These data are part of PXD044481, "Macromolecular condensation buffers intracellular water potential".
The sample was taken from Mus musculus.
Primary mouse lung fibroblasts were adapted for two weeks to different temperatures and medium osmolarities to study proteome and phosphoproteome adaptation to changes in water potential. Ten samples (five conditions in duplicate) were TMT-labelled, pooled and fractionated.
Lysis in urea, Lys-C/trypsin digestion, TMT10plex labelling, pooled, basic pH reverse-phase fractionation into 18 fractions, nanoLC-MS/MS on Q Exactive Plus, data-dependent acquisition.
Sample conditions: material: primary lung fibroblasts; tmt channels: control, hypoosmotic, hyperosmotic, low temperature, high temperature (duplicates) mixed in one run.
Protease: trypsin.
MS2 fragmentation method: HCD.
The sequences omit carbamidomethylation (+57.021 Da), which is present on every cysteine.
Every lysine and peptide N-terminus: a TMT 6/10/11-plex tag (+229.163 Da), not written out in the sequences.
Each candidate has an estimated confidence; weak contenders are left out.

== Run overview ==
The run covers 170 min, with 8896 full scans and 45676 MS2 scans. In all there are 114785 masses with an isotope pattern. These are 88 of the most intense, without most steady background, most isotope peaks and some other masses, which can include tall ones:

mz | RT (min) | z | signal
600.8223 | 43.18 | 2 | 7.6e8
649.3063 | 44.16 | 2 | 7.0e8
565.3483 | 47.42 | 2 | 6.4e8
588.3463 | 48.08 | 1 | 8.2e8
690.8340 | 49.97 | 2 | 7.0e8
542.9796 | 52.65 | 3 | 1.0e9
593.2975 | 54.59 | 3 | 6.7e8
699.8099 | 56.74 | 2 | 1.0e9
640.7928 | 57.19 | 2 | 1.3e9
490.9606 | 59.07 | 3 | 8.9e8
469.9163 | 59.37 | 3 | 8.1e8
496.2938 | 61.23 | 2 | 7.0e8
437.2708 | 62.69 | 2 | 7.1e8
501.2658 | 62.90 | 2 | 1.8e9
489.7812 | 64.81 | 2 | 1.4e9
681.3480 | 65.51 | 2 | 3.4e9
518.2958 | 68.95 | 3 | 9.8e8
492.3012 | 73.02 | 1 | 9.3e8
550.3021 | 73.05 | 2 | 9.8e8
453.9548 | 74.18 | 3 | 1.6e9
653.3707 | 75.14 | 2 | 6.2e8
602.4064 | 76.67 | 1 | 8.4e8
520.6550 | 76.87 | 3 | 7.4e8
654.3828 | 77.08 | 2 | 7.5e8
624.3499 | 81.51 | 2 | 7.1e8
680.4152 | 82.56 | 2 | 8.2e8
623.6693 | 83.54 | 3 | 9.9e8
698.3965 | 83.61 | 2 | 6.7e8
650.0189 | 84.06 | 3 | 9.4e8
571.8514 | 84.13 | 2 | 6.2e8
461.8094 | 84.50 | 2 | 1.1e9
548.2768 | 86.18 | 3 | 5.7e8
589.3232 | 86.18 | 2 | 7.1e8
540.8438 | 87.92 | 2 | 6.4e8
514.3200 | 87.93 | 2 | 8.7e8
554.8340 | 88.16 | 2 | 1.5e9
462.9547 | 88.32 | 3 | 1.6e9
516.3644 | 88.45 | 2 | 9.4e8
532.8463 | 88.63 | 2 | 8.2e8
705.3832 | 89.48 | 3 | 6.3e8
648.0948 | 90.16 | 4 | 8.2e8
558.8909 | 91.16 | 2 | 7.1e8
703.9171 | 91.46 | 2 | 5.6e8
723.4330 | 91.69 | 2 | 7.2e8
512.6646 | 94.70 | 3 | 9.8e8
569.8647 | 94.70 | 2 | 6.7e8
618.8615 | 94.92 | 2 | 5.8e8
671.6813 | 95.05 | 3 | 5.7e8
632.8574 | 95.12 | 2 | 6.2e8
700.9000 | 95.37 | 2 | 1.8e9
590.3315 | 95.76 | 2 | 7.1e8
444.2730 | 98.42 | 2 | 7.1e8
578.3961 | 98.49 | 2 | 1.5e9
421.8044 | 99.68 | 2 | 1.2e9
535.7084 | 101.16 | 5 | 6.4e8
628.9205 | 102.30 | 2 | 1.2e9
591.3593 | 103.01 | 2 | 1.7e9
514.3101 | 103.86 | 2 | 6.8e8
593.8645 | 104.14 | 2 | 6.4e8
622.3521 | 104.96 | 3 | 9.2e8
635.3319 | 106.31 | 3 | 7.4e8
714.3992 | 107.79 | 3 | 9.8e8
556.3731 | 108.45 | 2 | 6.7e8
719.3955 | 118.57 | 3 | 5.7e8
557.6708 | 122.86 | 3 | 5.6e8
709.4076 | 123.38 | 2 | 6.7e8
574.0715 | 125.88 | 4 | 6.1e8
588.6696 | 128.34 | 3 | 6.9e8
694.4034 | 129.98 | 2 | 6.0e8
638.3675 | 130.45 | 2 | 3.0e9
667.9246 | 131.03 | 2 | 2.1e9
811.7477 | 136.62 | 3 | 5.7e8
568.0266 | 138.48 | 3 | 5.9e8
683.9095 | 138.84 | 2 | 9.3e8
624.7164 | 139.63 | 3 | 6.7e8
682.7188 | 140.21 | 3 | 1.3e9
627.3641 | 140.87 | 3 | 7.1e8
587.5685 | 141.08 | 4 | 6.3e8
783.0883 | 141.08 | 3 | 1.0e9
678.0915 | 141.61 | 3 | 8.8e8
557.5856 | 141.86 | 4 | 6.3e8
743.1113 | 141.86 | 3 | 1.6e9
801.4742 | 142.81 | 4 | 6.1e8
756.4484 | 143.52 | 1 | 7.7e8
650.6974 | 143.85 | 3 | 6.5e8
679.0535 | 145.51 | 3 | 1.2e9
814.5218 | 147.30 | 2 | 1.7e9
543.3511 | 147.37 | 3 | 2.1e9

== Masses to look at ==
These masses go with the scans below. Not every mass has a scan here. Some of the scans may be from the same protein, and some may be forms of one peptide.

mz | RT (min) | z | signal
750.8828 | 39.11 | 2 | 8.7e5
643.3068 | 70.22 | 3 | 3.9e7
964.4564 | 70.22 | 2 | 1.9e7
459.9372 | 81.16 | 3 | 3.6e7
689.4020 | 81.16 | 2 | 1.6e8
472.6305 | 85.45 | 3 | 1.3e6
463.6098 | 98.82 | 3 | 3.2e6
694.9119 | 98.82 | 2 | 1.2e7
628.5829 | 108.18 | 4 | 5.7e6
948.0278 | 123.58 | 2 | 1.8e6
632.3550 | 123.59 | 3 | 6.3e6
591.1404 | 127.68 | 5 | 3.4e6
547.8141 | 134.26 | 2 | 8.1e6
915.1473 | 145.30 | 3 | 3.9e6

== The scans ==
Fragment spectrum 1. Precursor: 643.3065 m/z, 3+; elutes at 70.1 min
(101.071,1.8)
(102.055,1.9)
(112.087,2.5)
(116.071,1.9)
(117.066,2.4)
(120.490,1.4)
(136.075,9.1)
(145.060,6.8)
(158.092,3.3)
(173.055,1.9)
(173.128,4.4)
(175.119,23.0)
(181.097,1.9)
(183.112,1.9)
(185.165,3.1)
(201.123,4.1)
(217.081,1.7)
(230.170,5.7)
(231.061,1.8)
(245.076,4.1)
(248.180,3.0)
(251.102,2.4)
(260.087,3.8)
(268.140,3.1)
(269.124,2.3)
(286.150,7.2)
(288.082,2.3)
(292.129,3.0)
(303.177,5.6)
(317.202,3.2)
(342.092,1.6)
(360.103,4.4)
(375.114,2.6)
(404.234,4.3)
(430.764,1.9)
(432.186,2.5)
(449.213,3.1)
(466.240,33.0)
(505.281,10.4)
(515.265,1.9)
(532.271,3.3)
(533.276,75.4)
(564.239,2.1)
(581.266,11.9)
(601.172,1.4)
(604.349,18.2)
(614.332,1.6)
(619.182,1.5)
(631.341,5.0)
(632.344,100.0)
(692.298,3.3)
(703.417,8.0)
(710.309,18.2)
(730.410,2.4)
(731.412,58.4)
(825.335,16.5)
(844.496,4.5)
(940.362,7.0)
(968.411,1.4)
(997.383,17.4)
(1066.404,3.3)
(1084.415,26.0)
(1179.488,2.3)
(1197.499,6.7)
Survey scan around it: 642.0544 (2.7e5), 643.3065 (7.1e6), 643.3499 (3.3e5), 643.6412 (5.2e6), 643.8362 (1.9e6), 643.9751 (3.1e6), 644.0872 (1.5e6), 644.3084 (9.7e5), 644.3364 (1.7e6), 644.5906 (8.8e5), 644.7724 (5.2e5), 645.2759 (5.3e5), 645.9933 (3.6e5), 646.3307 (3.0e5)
Possible peptides:
#1 SSEVVLSGDDEDYQR	0.99
From: AHNAK nucleoprotein (Ahnak, E9Q616)
Annotated peaks: {"175.12": "y1", "303.18": "y2", "466.24": "y3", "581.27": "y4", "710.31": "y5", "825.34": "y6", "940.36": "y7", "997.38": "y8", "1084.42": "y9", "1197.50": "y10", "317.20": "b1", "404.23": "b2", "533.28": "b3", "632.34": "b4", "731.41": "b5", "844.50": "b6", "158.09": "y1-NH3", "286.15": "y2-NH3", "449.21": "y3-NH3", "564.24": "y4-NH3", "692.30": "y5-H2O", "1066.40": "y9-H2O", "1179.49": "y10-H2O", "515.27": "b3-H2O", "614.33": "b4-H2O", "505.28": "a3", "604.35": "a4", "703.42": "a5", "117.07": "int SG-CO", "145.06": "int SG", "173.06": "int GD", "173.13": "int LS-CO", "183.11": "int LS-H2O", "201.12": "int LS", "217.08": "int SE", "231.06": "int DD", "245.08": "int DE", "260.09": "int SGD", "288.08": "int GDD", "292.13": "int YQ", "342.09": "int DDE-H2O", "360.10": "int DDE", "375.11": "int SGDD", "101.07": "Q immonium", "102.06": "E immonium", "112.09": "R-NH3 immonium", "136.08": "Y immonium", "230.17": "whole tag"}

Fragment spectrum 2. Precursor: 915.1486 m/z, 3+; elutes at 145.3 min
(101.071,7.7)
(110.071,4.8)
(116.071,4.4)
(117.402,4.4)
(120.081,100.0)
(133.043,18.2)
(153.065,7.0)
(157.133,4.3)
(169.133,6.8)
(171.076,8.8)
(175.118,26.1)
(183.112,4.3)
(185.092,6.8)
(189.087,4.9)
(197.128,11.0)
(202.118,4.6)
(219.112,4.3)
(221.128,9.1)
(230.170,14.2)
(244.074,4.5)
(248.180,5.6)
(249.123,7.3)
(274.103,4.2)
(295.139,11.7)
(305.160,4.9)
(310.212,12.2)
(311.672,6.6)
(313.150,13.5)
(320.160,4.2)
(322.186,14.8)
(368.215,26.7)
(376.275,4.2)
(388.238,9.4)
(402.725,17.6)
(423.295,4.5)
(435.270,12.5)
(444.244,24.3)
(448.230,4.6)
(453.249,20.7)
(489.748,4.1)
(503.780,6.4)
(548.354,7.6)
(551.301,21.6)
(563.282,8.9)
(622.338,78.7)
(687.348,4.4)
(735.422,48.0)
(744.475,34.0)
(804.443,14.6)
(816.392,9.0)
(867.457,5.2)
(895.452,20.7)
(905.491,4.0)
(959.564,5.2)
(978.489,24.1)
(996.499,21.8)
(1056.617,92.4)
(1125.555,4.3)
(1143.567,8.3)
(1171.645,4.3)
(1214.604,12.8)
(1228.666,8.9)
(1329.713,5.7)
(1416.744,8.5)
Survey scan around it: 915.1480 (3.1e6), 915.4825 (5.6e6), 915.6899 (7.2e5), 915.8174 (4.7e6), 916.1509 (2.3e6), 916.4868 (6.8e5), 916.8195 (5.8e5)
Possible peptides:
#1 SAYALCTFALSTGDPSQPVLLFR	0.99
From: Inosine triphosphate pyrophosphatase (Itpa, Q9D892)
Annotated peaks: {"175.12": "y1", "322.19": "y2", "435.27": "y3", "548.35": "y4", "744.48": "y6", "959.56": "y8", "1056.62": "y9", "1171.65": "y10", "1228.67": "y11", "1329.71": "y12", "1416.74": "y13", "388.24": "b2", "551.30": "b3", "622.34": "b4", "735.42": "b5", "895.45": "b6", "996.50": "b7", "1143.57": "b8", "1214.60": "b9", "305.16": "y2-NH3", "978.49": "b7-H2O", "1125.56": "b8-H2O", "867.46": "a6", "169.13": "int PV-CO", "171.08": "int ST-H2O", "185.09": "int PS", "189.09": "int ST", "197.13": "int PV", "219.11": "int FA", "221.13": "int TF-CO", "249.12": "int TF", "274.10": "int TGD", "295.14": "int PSQ-H2O", "310.21": "int PVL", "313.15": "int PSQ", "320.16": "int TFA", "423.30": "int PVLL", "101.07": "Q immonium", "120.08": "F immonium", "133.04": "C(cam) immonium", "230.17": "whole tag"}

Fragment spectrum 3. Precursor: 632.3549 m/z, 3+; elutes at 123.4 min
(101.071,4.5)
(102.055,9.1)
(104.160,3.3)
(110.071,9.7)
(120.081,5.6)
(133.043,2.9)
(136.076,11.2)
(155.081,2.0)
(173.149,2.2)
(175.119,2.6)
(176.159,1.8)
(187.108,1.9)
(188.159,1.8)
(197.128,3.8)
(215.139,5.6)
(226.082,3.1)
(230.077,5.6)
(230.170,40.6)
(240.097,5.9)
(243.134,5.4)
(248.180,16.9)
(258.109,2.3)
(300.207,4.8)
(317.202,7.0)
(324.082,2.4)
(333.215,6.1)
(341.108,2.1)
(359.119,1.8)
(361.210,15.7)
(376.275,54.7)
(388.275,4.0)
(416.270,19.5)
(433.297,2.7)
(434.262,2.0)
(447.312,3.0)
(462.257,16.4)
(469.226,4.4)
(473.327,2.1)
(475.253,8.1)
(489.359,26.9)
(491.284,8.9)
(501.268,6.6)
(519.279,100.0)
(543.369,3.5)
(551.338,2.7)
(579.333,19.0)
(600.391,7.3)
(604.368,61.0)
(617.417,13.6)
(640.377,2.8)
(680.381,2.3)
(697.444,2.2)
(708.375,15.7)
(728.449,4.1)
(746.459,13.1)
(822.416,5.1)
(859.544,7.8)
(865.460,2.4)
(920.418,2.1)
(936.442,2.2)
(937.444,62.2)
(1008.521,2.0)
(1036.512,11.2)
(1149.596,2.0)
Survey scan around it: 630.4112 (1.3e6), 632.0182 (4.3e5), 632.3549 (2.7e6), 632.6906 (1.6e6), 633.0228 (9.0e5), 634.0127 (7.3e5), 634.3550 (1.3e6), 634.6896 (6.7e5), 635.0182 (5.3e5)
Possible peptides:
#1 SVYENDVLEQLK	0.99
From: Regulation of nuclear pre-mRNA domain-containing protein 1A (Rprd1a, Q8VDS4)
Annotated peaks: {"376.28": "y1", "489.36": "y2", "617.42": "y3", "746.46": "y4", "859.54": "y5", "317.20": "b1", "416.27": "b2", "579.33": "b3", "708.38": "b4", "822.42": "b5", "937.44": "b6", "1036.51": "b7", "1149.60": "b8", "600.39": "y3-NH3", "728.45": "y4-H2O", "920.42": "b6-NH3", "388.28": "a2", "551.34": "a3", "680.38": "a4", "1008.52": "a7", "215.14": "int LE-CO", "230.08": "int ND", "240.10": "int EQ-H2O", "243.13": "int LE", "258.11": "int EQ", "341.11": "int END-H2O", "359.12": "int END", "101.07": "Q immonium", "102.06": "E immonium", "136.08": "Y immonium", "230.17": "whole tag"}

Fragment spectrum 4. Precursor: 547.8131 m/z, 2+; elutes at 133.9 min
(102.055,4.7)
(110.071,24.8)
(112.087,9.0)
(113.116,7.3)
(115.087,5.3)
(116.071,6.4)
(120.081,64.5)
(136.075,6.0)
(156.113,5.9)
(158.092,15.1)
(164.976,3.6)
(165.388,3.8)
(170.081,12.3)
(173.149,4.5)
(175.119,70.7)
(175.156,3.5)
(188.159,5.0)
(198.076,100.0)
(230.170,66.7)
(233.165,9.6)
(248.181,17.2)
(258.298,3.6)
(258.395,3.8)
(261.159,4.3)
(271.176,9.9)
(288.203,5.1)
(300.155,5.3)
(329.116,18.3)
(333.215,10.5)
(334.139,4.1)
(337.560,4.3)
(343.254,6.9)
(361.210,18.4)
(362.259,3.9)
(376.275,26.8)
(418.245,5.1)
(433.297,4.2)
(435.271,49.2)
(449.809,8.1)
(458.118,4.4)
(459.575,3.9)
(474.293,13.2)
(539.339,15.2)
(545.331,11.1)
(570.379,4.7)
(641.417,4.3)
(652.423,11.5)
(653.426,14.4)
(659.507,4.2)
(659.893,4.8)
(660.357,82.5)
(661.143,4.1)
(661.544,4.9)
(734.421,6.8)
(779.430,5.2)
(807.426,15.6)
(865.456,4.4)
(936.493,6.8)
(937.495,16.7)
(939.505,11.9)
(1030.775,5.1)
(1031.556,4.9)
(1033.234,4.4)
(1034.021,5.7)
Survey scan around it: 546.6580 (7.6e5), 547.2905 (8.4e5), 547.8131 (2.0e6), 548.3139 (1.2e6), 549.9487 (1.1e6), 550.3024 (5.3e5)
Possible peptides:
#1 MLADFLR	0.99
From: Regulation of nuclear pre-mRNA domain-containing protein 1A (Rprd1a, Q8VDS4)
Annotated peaks: {"175.12": "y1", "288.20": "y2", "435.27": "y3", "734.42": "y6", "361.21": "b1", "474.29": "b2", "545.33": "b3", "660.36": "b4", "807.43": "b5", "158.09": "y1-NH3", "271.18": "y2-NH3", "418.25": "y3-NH3", "333.22": "a1", "779.43": "a5", "233.17": "int FL-CO", "261.16": "int FL", "300.16": "int LAD", "334.14": "int ADF", "112.09": "R-NH3 immonium", "120.08": "F immonium", "230.17": "whole tag"}

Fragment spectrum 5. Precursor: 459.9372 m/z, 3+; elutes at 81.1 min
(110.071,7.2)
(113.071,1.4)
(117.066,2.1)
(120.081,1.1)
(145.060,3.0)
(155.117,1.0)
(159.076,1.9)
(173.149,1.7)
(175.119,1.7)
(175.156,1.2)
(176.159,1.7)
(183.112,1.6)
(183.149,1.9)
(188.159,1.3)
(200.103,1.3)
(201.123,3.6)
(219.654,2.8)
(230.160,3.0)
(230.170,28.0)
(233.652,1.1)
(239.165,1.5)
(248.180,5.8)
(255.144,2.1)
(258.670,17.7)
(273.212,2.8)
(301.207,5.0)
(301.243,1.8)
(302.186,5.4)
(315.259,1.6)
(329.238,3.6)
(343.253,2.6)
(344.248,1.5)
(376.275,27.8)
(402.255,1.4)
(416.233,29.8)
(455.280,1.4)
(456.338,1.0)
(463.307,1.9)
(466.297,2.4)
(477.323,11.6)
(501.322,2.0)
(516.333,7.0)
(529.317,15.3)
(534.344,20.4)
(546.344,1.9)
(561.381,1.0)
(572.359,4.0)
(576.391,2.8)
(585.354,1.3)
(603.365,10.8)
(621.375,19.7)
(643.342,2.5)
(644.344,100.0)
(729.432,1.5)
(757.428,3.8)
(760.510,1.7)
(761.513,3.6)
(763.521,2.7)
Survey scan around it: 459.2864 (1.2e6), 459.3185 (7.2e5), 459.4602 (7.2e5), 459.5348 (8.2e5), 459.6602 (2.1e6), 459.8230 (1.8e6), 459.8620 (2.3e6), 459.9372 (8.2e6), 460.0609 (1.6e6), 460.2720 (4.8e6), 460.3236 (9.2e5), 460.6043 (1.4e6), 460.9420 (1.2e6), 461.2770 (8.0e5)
Possible peptides:
#1 ADLDISGTK	0.99
From: AHNAK nucleoprotein (Ahnak, E9Q616)
Annotated peaks: {"376.28": "y1", "477.32": "y2", "239.17": "y2(2+)", "534.34": "y3", "621.38": "y4", "301.21": "b1", "416.23": "b2", "529.32": "b3", "644.34": "b4", "757.43": "b5", "230.16": "y2-H2O(2+)", "516.33": "y3-H2O", "258.67": "y3-H2O(2+)", "603.37": "y4-H2O", "302.19": "y4-H2O(2+)", "273.21": "a1", "501.32": "a3", "729.43": "a5", "117.07": "int SG-CO", "145.06": "int SG", "159.08": "int GT", "183.11": "int IS-H2O", "201.12": "int IS", "230.17": "whole tag"}

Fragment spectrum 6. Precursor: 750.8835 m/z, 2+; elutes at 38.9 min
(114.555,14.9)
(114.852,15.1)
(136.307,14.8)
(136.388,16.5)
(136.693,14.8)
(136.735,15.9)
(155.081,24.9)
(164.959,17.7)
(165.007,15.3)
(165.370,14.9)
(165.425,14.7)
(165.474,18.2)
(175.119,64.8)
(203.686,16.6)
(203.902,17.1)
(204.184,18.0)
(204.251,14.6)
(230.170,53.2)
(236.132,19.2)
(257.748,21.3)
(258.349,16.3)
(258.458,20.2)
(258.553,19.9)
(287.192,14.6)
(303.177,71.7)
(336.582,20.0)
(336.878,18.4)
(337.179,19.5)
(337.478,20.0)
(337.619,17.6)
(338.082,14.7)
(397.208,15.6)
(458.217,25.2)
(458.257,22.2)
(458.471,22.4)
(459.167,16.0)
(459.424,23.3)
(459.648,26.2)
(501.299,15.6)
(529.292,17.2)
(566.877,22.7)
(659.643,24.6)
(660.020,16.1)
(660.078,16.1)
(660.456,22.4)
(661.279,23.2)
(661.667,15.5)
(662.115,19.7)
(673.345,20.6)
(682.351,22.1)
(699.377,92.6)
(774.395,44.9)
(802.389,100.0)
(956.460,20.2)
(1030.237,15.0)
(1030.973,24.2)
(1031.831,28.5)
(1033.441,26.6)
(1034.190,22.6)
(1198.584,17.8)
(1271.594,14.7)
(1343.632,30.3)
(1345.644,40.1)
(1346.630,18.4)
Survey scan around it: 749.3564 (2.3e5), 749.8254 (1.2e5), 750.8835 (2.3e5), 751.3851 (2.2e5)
Possible peptides:
#1 GGNASGEPGLEQR	0.99
From: Lysine-specific demethylase 3B (Kdm3b, Q6ZPY7)
Annotated peaks: {"175.12": "y1", "303.18": "y2", "699.38": "y6", "287.19": "b1", "458.26": "b3", "529.29": "b4", "673.35": "b6", "802.39": "b7", "956.46": "b9", "1198.58": "b11", "682.35": "y6-NH3", "501.30": "a4", "774.40": "a7", "397.21": "int EPGL", "230.17": "whole tag"}

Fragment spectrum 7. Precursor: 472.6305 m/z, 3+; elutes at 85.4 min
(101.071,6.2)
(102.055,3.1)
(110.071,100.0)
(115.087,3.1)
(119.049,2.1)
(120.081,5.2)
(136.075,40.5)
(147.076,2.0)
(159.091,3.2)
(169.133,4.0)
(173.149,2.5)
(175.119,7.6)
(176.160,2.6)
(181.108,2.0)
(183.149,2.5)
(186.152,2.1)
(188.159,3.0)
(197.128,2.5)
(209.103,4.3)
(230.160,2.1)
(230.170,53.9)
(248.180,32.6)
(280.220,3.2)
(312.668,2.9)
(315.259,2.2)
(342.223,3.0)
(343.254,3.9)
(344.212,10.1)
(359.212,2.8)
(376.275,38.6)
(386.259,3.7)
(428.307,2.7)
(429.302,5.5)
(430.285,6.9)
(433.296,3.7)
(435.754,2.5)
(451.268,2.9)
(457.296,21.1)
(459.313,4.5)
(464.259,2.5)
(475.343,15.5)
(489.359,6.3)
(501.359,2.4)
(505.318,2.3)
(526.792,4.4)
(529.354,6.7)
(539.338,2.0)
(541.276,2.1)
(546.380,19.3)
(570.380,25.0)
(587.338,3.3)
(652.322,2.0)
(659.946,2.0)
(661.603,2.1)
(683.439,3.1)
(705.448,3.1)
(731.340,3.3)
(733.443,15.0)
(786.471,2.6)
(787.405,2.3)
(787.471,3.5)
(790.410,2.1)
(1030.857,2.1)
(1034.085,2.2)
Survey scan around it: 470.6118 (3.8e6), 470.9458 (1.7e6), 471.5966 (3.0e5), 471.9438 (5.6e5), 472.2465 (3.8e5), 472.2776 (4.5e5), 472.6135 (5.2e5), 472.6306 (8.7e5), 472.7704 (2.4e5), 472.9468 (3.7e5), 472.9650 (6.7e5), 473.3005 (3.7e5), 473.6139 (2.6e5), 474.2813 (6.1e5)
Possible peptides:
#1 NIIYHAVK	0.85
#2 NILYHAVK	0.10
Mass alone cannot separate the I and L versions.
From: Lysine-specific demethylase 3B (Kdm3b, Q6ZPY7) (or a close relative)
Annotated peaks (top candidate): {"376.28": "y1", "475.34": "y2", "546.38": "y3", "683.44": "y4", "342.22": "y4(2+)", "344.21": "b1", "457.30": "b2", "570.38": "b3", "733.44": "b4", "435.75": "b5(2+)", "529.35": "y3-NH3", "429.30": "a2", "705.45": "a4", "181.11": "int HA-CO", "209.10": "int HA", "110.07": "H immonium", "136.08": "Y immonium", "230.17": "whole tag"}

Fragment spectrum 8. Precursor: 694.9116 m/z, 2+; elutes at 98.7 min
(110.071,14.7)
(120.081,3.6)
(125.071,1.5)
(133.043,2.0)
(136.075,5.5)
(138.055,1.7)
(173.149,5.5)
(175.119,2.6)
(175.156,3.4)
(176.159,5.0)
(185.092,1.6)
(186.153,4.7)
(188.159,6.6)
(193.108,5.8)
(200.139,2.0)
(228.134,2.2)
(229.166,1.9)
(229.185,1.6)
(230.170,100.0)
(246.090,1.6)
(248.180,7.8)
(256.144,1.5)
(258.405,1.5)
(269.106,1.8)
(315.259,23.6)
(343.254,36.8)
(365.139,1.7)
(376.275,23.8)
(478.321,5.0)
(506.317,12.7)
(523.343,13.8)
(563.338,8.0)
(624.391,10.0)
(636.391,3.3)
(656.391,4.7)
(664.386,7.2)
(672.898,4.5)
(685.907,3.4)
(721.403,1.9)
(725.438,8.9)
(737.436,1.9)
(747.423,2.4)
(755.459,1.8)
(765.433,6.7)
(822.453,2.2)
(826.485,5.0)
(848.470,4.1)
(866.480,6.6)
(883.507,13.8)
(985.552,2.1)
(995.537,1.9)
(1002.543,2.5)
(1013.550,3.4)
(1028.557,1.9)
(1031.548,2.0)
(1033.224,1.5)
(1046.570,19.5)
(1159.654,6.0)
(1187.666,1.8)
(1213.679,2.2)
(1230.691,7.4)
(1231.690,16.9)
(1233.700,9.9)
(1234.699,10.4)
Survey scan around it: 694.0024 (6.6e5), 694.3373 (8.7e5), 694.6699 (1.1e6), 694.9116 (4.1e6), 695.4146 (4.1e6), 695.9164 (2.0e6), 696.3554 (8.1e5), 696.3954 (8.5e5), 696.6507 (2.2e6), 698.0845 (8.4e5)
Possible peptides:
#1 LYGTTTFK	0.99
From: Exocyst complex component 6B (Exoc6b, A6H5Z3)
Annotated peaks: {"376.28": "y1", "523.34": "y2", "624.39": "y3", "725.44": "y4", "826.49": "y5", "883.51": "y6", "1046.57": "y7", "343.25": "b1", "506.32": "b2", "563.34": "b3", "664.39": "b4", "765.43": "b5", "866.48": "b6", "1013.55": "b7", "1028.56": "y7-H2O", "747.42": "b5-H2O", "848.47": "b6-H2O", "995.54": "b7-H2O", "315.26": "a1", "478.32": "a2", "636.39": "a4", "737.44": "a5", "985.55": "a7", "685.91": "p-H2O(2+)", "120.08": "F immonium", "136.08": "Y immonium", "230.17": "whole tag"}

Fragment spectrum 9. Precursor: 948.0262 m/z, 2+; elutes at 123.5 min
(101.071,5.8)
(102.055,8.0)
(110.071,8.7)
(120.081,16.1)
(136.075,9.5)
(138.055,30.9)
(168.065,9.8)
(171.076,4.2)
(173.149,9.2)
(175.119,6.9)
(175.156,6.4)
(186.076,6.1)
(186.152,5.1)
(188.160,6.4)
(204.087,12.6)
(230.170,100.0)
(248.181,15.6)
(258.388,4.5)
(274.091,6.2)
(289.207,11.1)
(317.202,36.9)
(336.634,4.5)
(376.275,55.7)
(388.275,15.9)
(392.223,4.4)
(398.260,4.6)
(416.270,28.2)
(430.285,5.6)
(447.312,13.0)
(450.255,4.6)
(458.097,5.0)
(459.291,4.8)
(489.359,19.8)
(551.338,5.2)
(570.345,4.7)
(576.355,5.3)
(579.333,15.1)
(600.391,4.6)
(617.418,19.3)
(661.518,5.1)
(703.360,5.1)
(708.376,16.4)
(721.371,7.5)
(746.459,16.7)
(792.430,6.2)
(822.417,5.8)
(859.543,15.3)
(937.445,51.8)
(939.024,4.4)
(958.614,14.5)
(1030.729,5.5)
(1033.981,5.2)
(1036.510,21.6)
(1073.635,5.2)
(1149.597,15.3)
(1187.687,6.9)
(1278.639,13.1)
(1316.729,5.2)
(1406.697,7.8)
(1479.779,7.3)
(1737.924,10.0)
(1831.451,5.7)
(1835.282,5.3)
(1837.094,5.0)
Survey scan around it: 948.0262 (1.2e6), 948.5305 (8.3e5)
Same neutral mass as scan 3, at another charge and at about the same time. Shared peaks include scan 3's b6, b7, b8, y1, y2, y3, y4 and y5.
Possible peptides:
#1 SVYENDVLEQLK	0.99
From: Regulation of nuclear pre-mRNA domain-containing protein 1A (Rprd1a, Q8VDS4)
Annotated peaks: {"376.28": "y1", "489.36": "y2", "617.42": "y3", "746.46": "y4", "859.54": "y5", "958.61": "y6", "1073.64": "y7", "1187.69": "y8", "1316.73": "y9", "1479.78": "y10", "317.20": "b1", "416.27": "b2", "579.33": "b3", "708.38": "b4", "822.42": "b5", "937.45": "b6", "1036.51": "b7", "1149.60": "b8", "1278.64": "b9", "1406.70": "b10", "600.39": "y3-NH3", "398.26": "b2-H2O", "289.21": "a1", "388.28": "a2", "551.34": "a3", "939.02": "p-H2O(2+)", "101.07": "Q immonium", "102.06": "E immonium", "136.08": "Y immonium", "230.17": "whole tag"}

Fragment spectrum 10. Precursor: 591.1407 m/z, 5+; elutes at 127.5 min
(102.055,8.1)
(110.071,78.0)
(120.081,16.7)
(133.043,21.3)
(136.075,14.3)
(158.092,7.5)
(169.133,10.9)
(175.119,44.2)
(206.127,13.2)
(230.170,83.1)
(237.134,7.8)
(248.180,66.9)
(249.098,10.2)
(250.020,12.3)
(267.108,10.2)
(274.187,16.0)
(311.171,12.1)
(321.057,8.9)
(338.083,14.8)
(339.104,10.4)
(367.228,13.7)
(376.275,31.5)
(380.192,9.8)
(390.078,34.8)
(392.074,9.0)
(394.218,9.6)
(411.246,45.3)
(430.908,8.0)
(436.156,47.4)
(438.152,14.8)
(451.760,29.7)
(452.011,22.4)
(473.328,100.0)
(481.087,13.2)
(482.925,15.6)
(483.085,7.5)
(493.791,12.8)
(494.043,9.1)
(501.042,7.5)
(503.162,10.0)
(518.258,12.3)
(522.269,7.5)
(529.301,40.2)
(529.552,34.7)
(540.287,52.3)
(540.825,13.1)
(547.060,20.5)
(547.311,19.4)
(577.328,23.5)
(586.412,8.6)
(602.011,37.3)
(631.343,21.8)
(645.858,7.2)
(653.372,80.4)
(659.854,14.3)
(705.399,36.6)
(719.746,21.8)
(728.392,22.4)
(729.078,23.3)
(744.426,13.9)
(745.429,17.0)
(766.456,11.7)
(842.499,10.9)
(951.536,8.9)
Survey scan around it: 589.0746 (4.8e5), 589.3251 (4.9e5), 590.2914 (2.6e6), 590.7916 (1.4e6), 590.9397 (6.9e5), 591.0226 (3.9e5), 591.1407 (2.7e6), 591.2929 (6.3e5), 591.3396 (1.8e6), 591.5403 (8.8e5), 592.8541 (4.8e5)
Possible peptides: no reliable match

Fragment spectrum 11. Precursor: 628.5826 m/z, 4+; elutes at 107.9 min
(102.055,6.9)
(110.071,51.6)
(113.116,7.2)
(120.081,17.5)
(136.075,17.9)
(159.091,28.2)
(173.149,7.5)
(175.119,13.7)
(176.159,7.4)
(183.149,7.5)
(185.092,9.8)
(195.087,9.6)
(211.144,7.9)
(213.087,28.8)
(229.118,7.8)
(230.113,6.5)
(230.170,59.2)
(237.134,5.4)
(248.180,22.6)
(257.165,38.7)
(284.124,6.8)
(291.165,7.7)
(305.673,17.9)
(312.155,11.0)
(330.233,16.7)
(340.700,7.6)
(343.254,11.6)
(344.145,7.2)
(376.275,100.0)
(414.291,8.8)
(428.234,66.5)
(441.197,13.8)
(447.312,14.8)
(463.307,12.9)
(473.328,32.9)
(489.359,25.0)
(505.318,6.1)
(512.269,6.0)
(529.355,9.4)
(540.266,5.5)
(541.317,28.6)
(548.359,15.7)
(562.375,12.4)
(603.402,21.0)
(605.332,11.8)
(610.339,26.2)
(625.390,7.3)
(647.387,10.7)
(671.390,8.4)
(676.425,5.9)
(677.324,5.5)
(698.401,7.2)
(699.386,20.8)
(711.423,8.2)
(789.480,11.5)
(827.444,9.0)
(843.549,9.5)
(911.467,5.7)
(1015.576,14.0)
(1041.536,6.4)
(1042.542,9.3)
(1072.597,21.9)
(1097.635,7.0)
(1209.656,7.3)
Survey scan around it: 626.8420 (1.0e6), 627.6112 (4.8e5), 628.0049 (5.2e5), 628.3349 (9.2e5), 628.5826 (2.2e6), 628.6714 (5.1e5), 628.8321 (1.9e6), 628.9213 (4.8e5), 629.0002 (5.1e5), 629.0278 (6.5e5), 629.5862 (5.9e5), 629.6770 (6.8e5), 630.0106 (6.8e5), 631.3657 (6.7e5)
Possible peptides:
#1 M[Oxidation]DISAPDVEVHGPEWNLK	0.90
From: AHNAK nucleoprotein (Ahnak, E9Q616)
Annotated peaks: {"376.28": "y1", "489.36": "y2", "603.40": "y3", "789.48": "y4", "1015.58": "y6", "1072.60": "y7", "1209.66": "y8", "605.33": "y8(2+)", "428.23": "b2-CH4SO", "541.32": "b3-CH4SO", "699.39": "b5-CH4SO", "911.47": "b7-CH4SO", "284.12": "int APD", "312.16": "int PDV", "344.15": "int DVE", "441.20": "int PDVE", "540.27": "int PDVEV", "677.32": "int PDVEVH", "102.06": "E immonium", "110.07": "H immonium", "159.09": "W immonium", "230.17": "whole tag"}

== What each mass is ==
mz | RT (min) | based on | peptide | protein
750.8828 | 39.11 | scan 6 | GGNASGEPGLEQR | Kdm3b
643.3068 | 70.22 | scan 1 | SSEVVLSGDDEDYQR | Ahnak
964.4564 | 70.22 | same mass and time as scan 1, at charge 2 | SSEVVLSGDDEDYQR | Ahnak
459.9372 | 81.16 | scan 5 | ADLDISGTK | Ahnak
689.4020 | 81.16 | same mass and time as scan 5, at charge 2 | ADLDISGTK | Ahnak
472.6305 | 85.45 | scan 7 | NIIYHAVK | Kdm3b (or a close relative)
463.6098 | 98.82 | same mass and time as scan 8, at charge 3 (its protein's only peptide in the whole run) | LYGTTTFK | Exoc6b (rests on one peptide)
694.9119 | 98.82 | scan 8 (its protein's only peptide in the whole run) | LYGTTTFK | Exoc6b (rests on one peptide)
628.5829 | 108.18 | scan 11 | M[Oxidation]DISAPDVEVHGPEWNLK | Ahnak
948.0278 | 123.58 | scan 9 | SVYENDVLEQLK | Rprd1a
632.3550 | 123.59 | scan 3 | SVYENDVLEQLK | Rprd1a
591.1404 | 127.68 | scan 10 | unlabelled | -
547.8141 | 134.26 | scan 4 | MLADFLR | Rprd1a
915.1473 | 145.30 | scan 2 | SAYALCTFALSTGDPSQPVLLFR | Itpa

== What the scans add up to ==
- Scans 1, 5 and 11: 3 peptides of AHNAK nucleoprotein (Ahnak, E9Q616). These scans cover residues 110-124, 616-633 and 775-783 of its 5656 residues.
- Scans 3, 4 and 9: 2 peptides of Regulation of nuclear pre-mRNA domain-containing protein 1A (Rprd1a, Q8VDS4). These scans cover residues 115-126 and 243-249 of its 312 residues.
- Scans 6 and 7: 2 peptides of Lysine-specific demethylase 3B (Kdm3b, Q6ZPY7). These scans cover residues 327-339 and 1739-1746 of its 1762 residues. 1 of the peptides could also come from a close relative.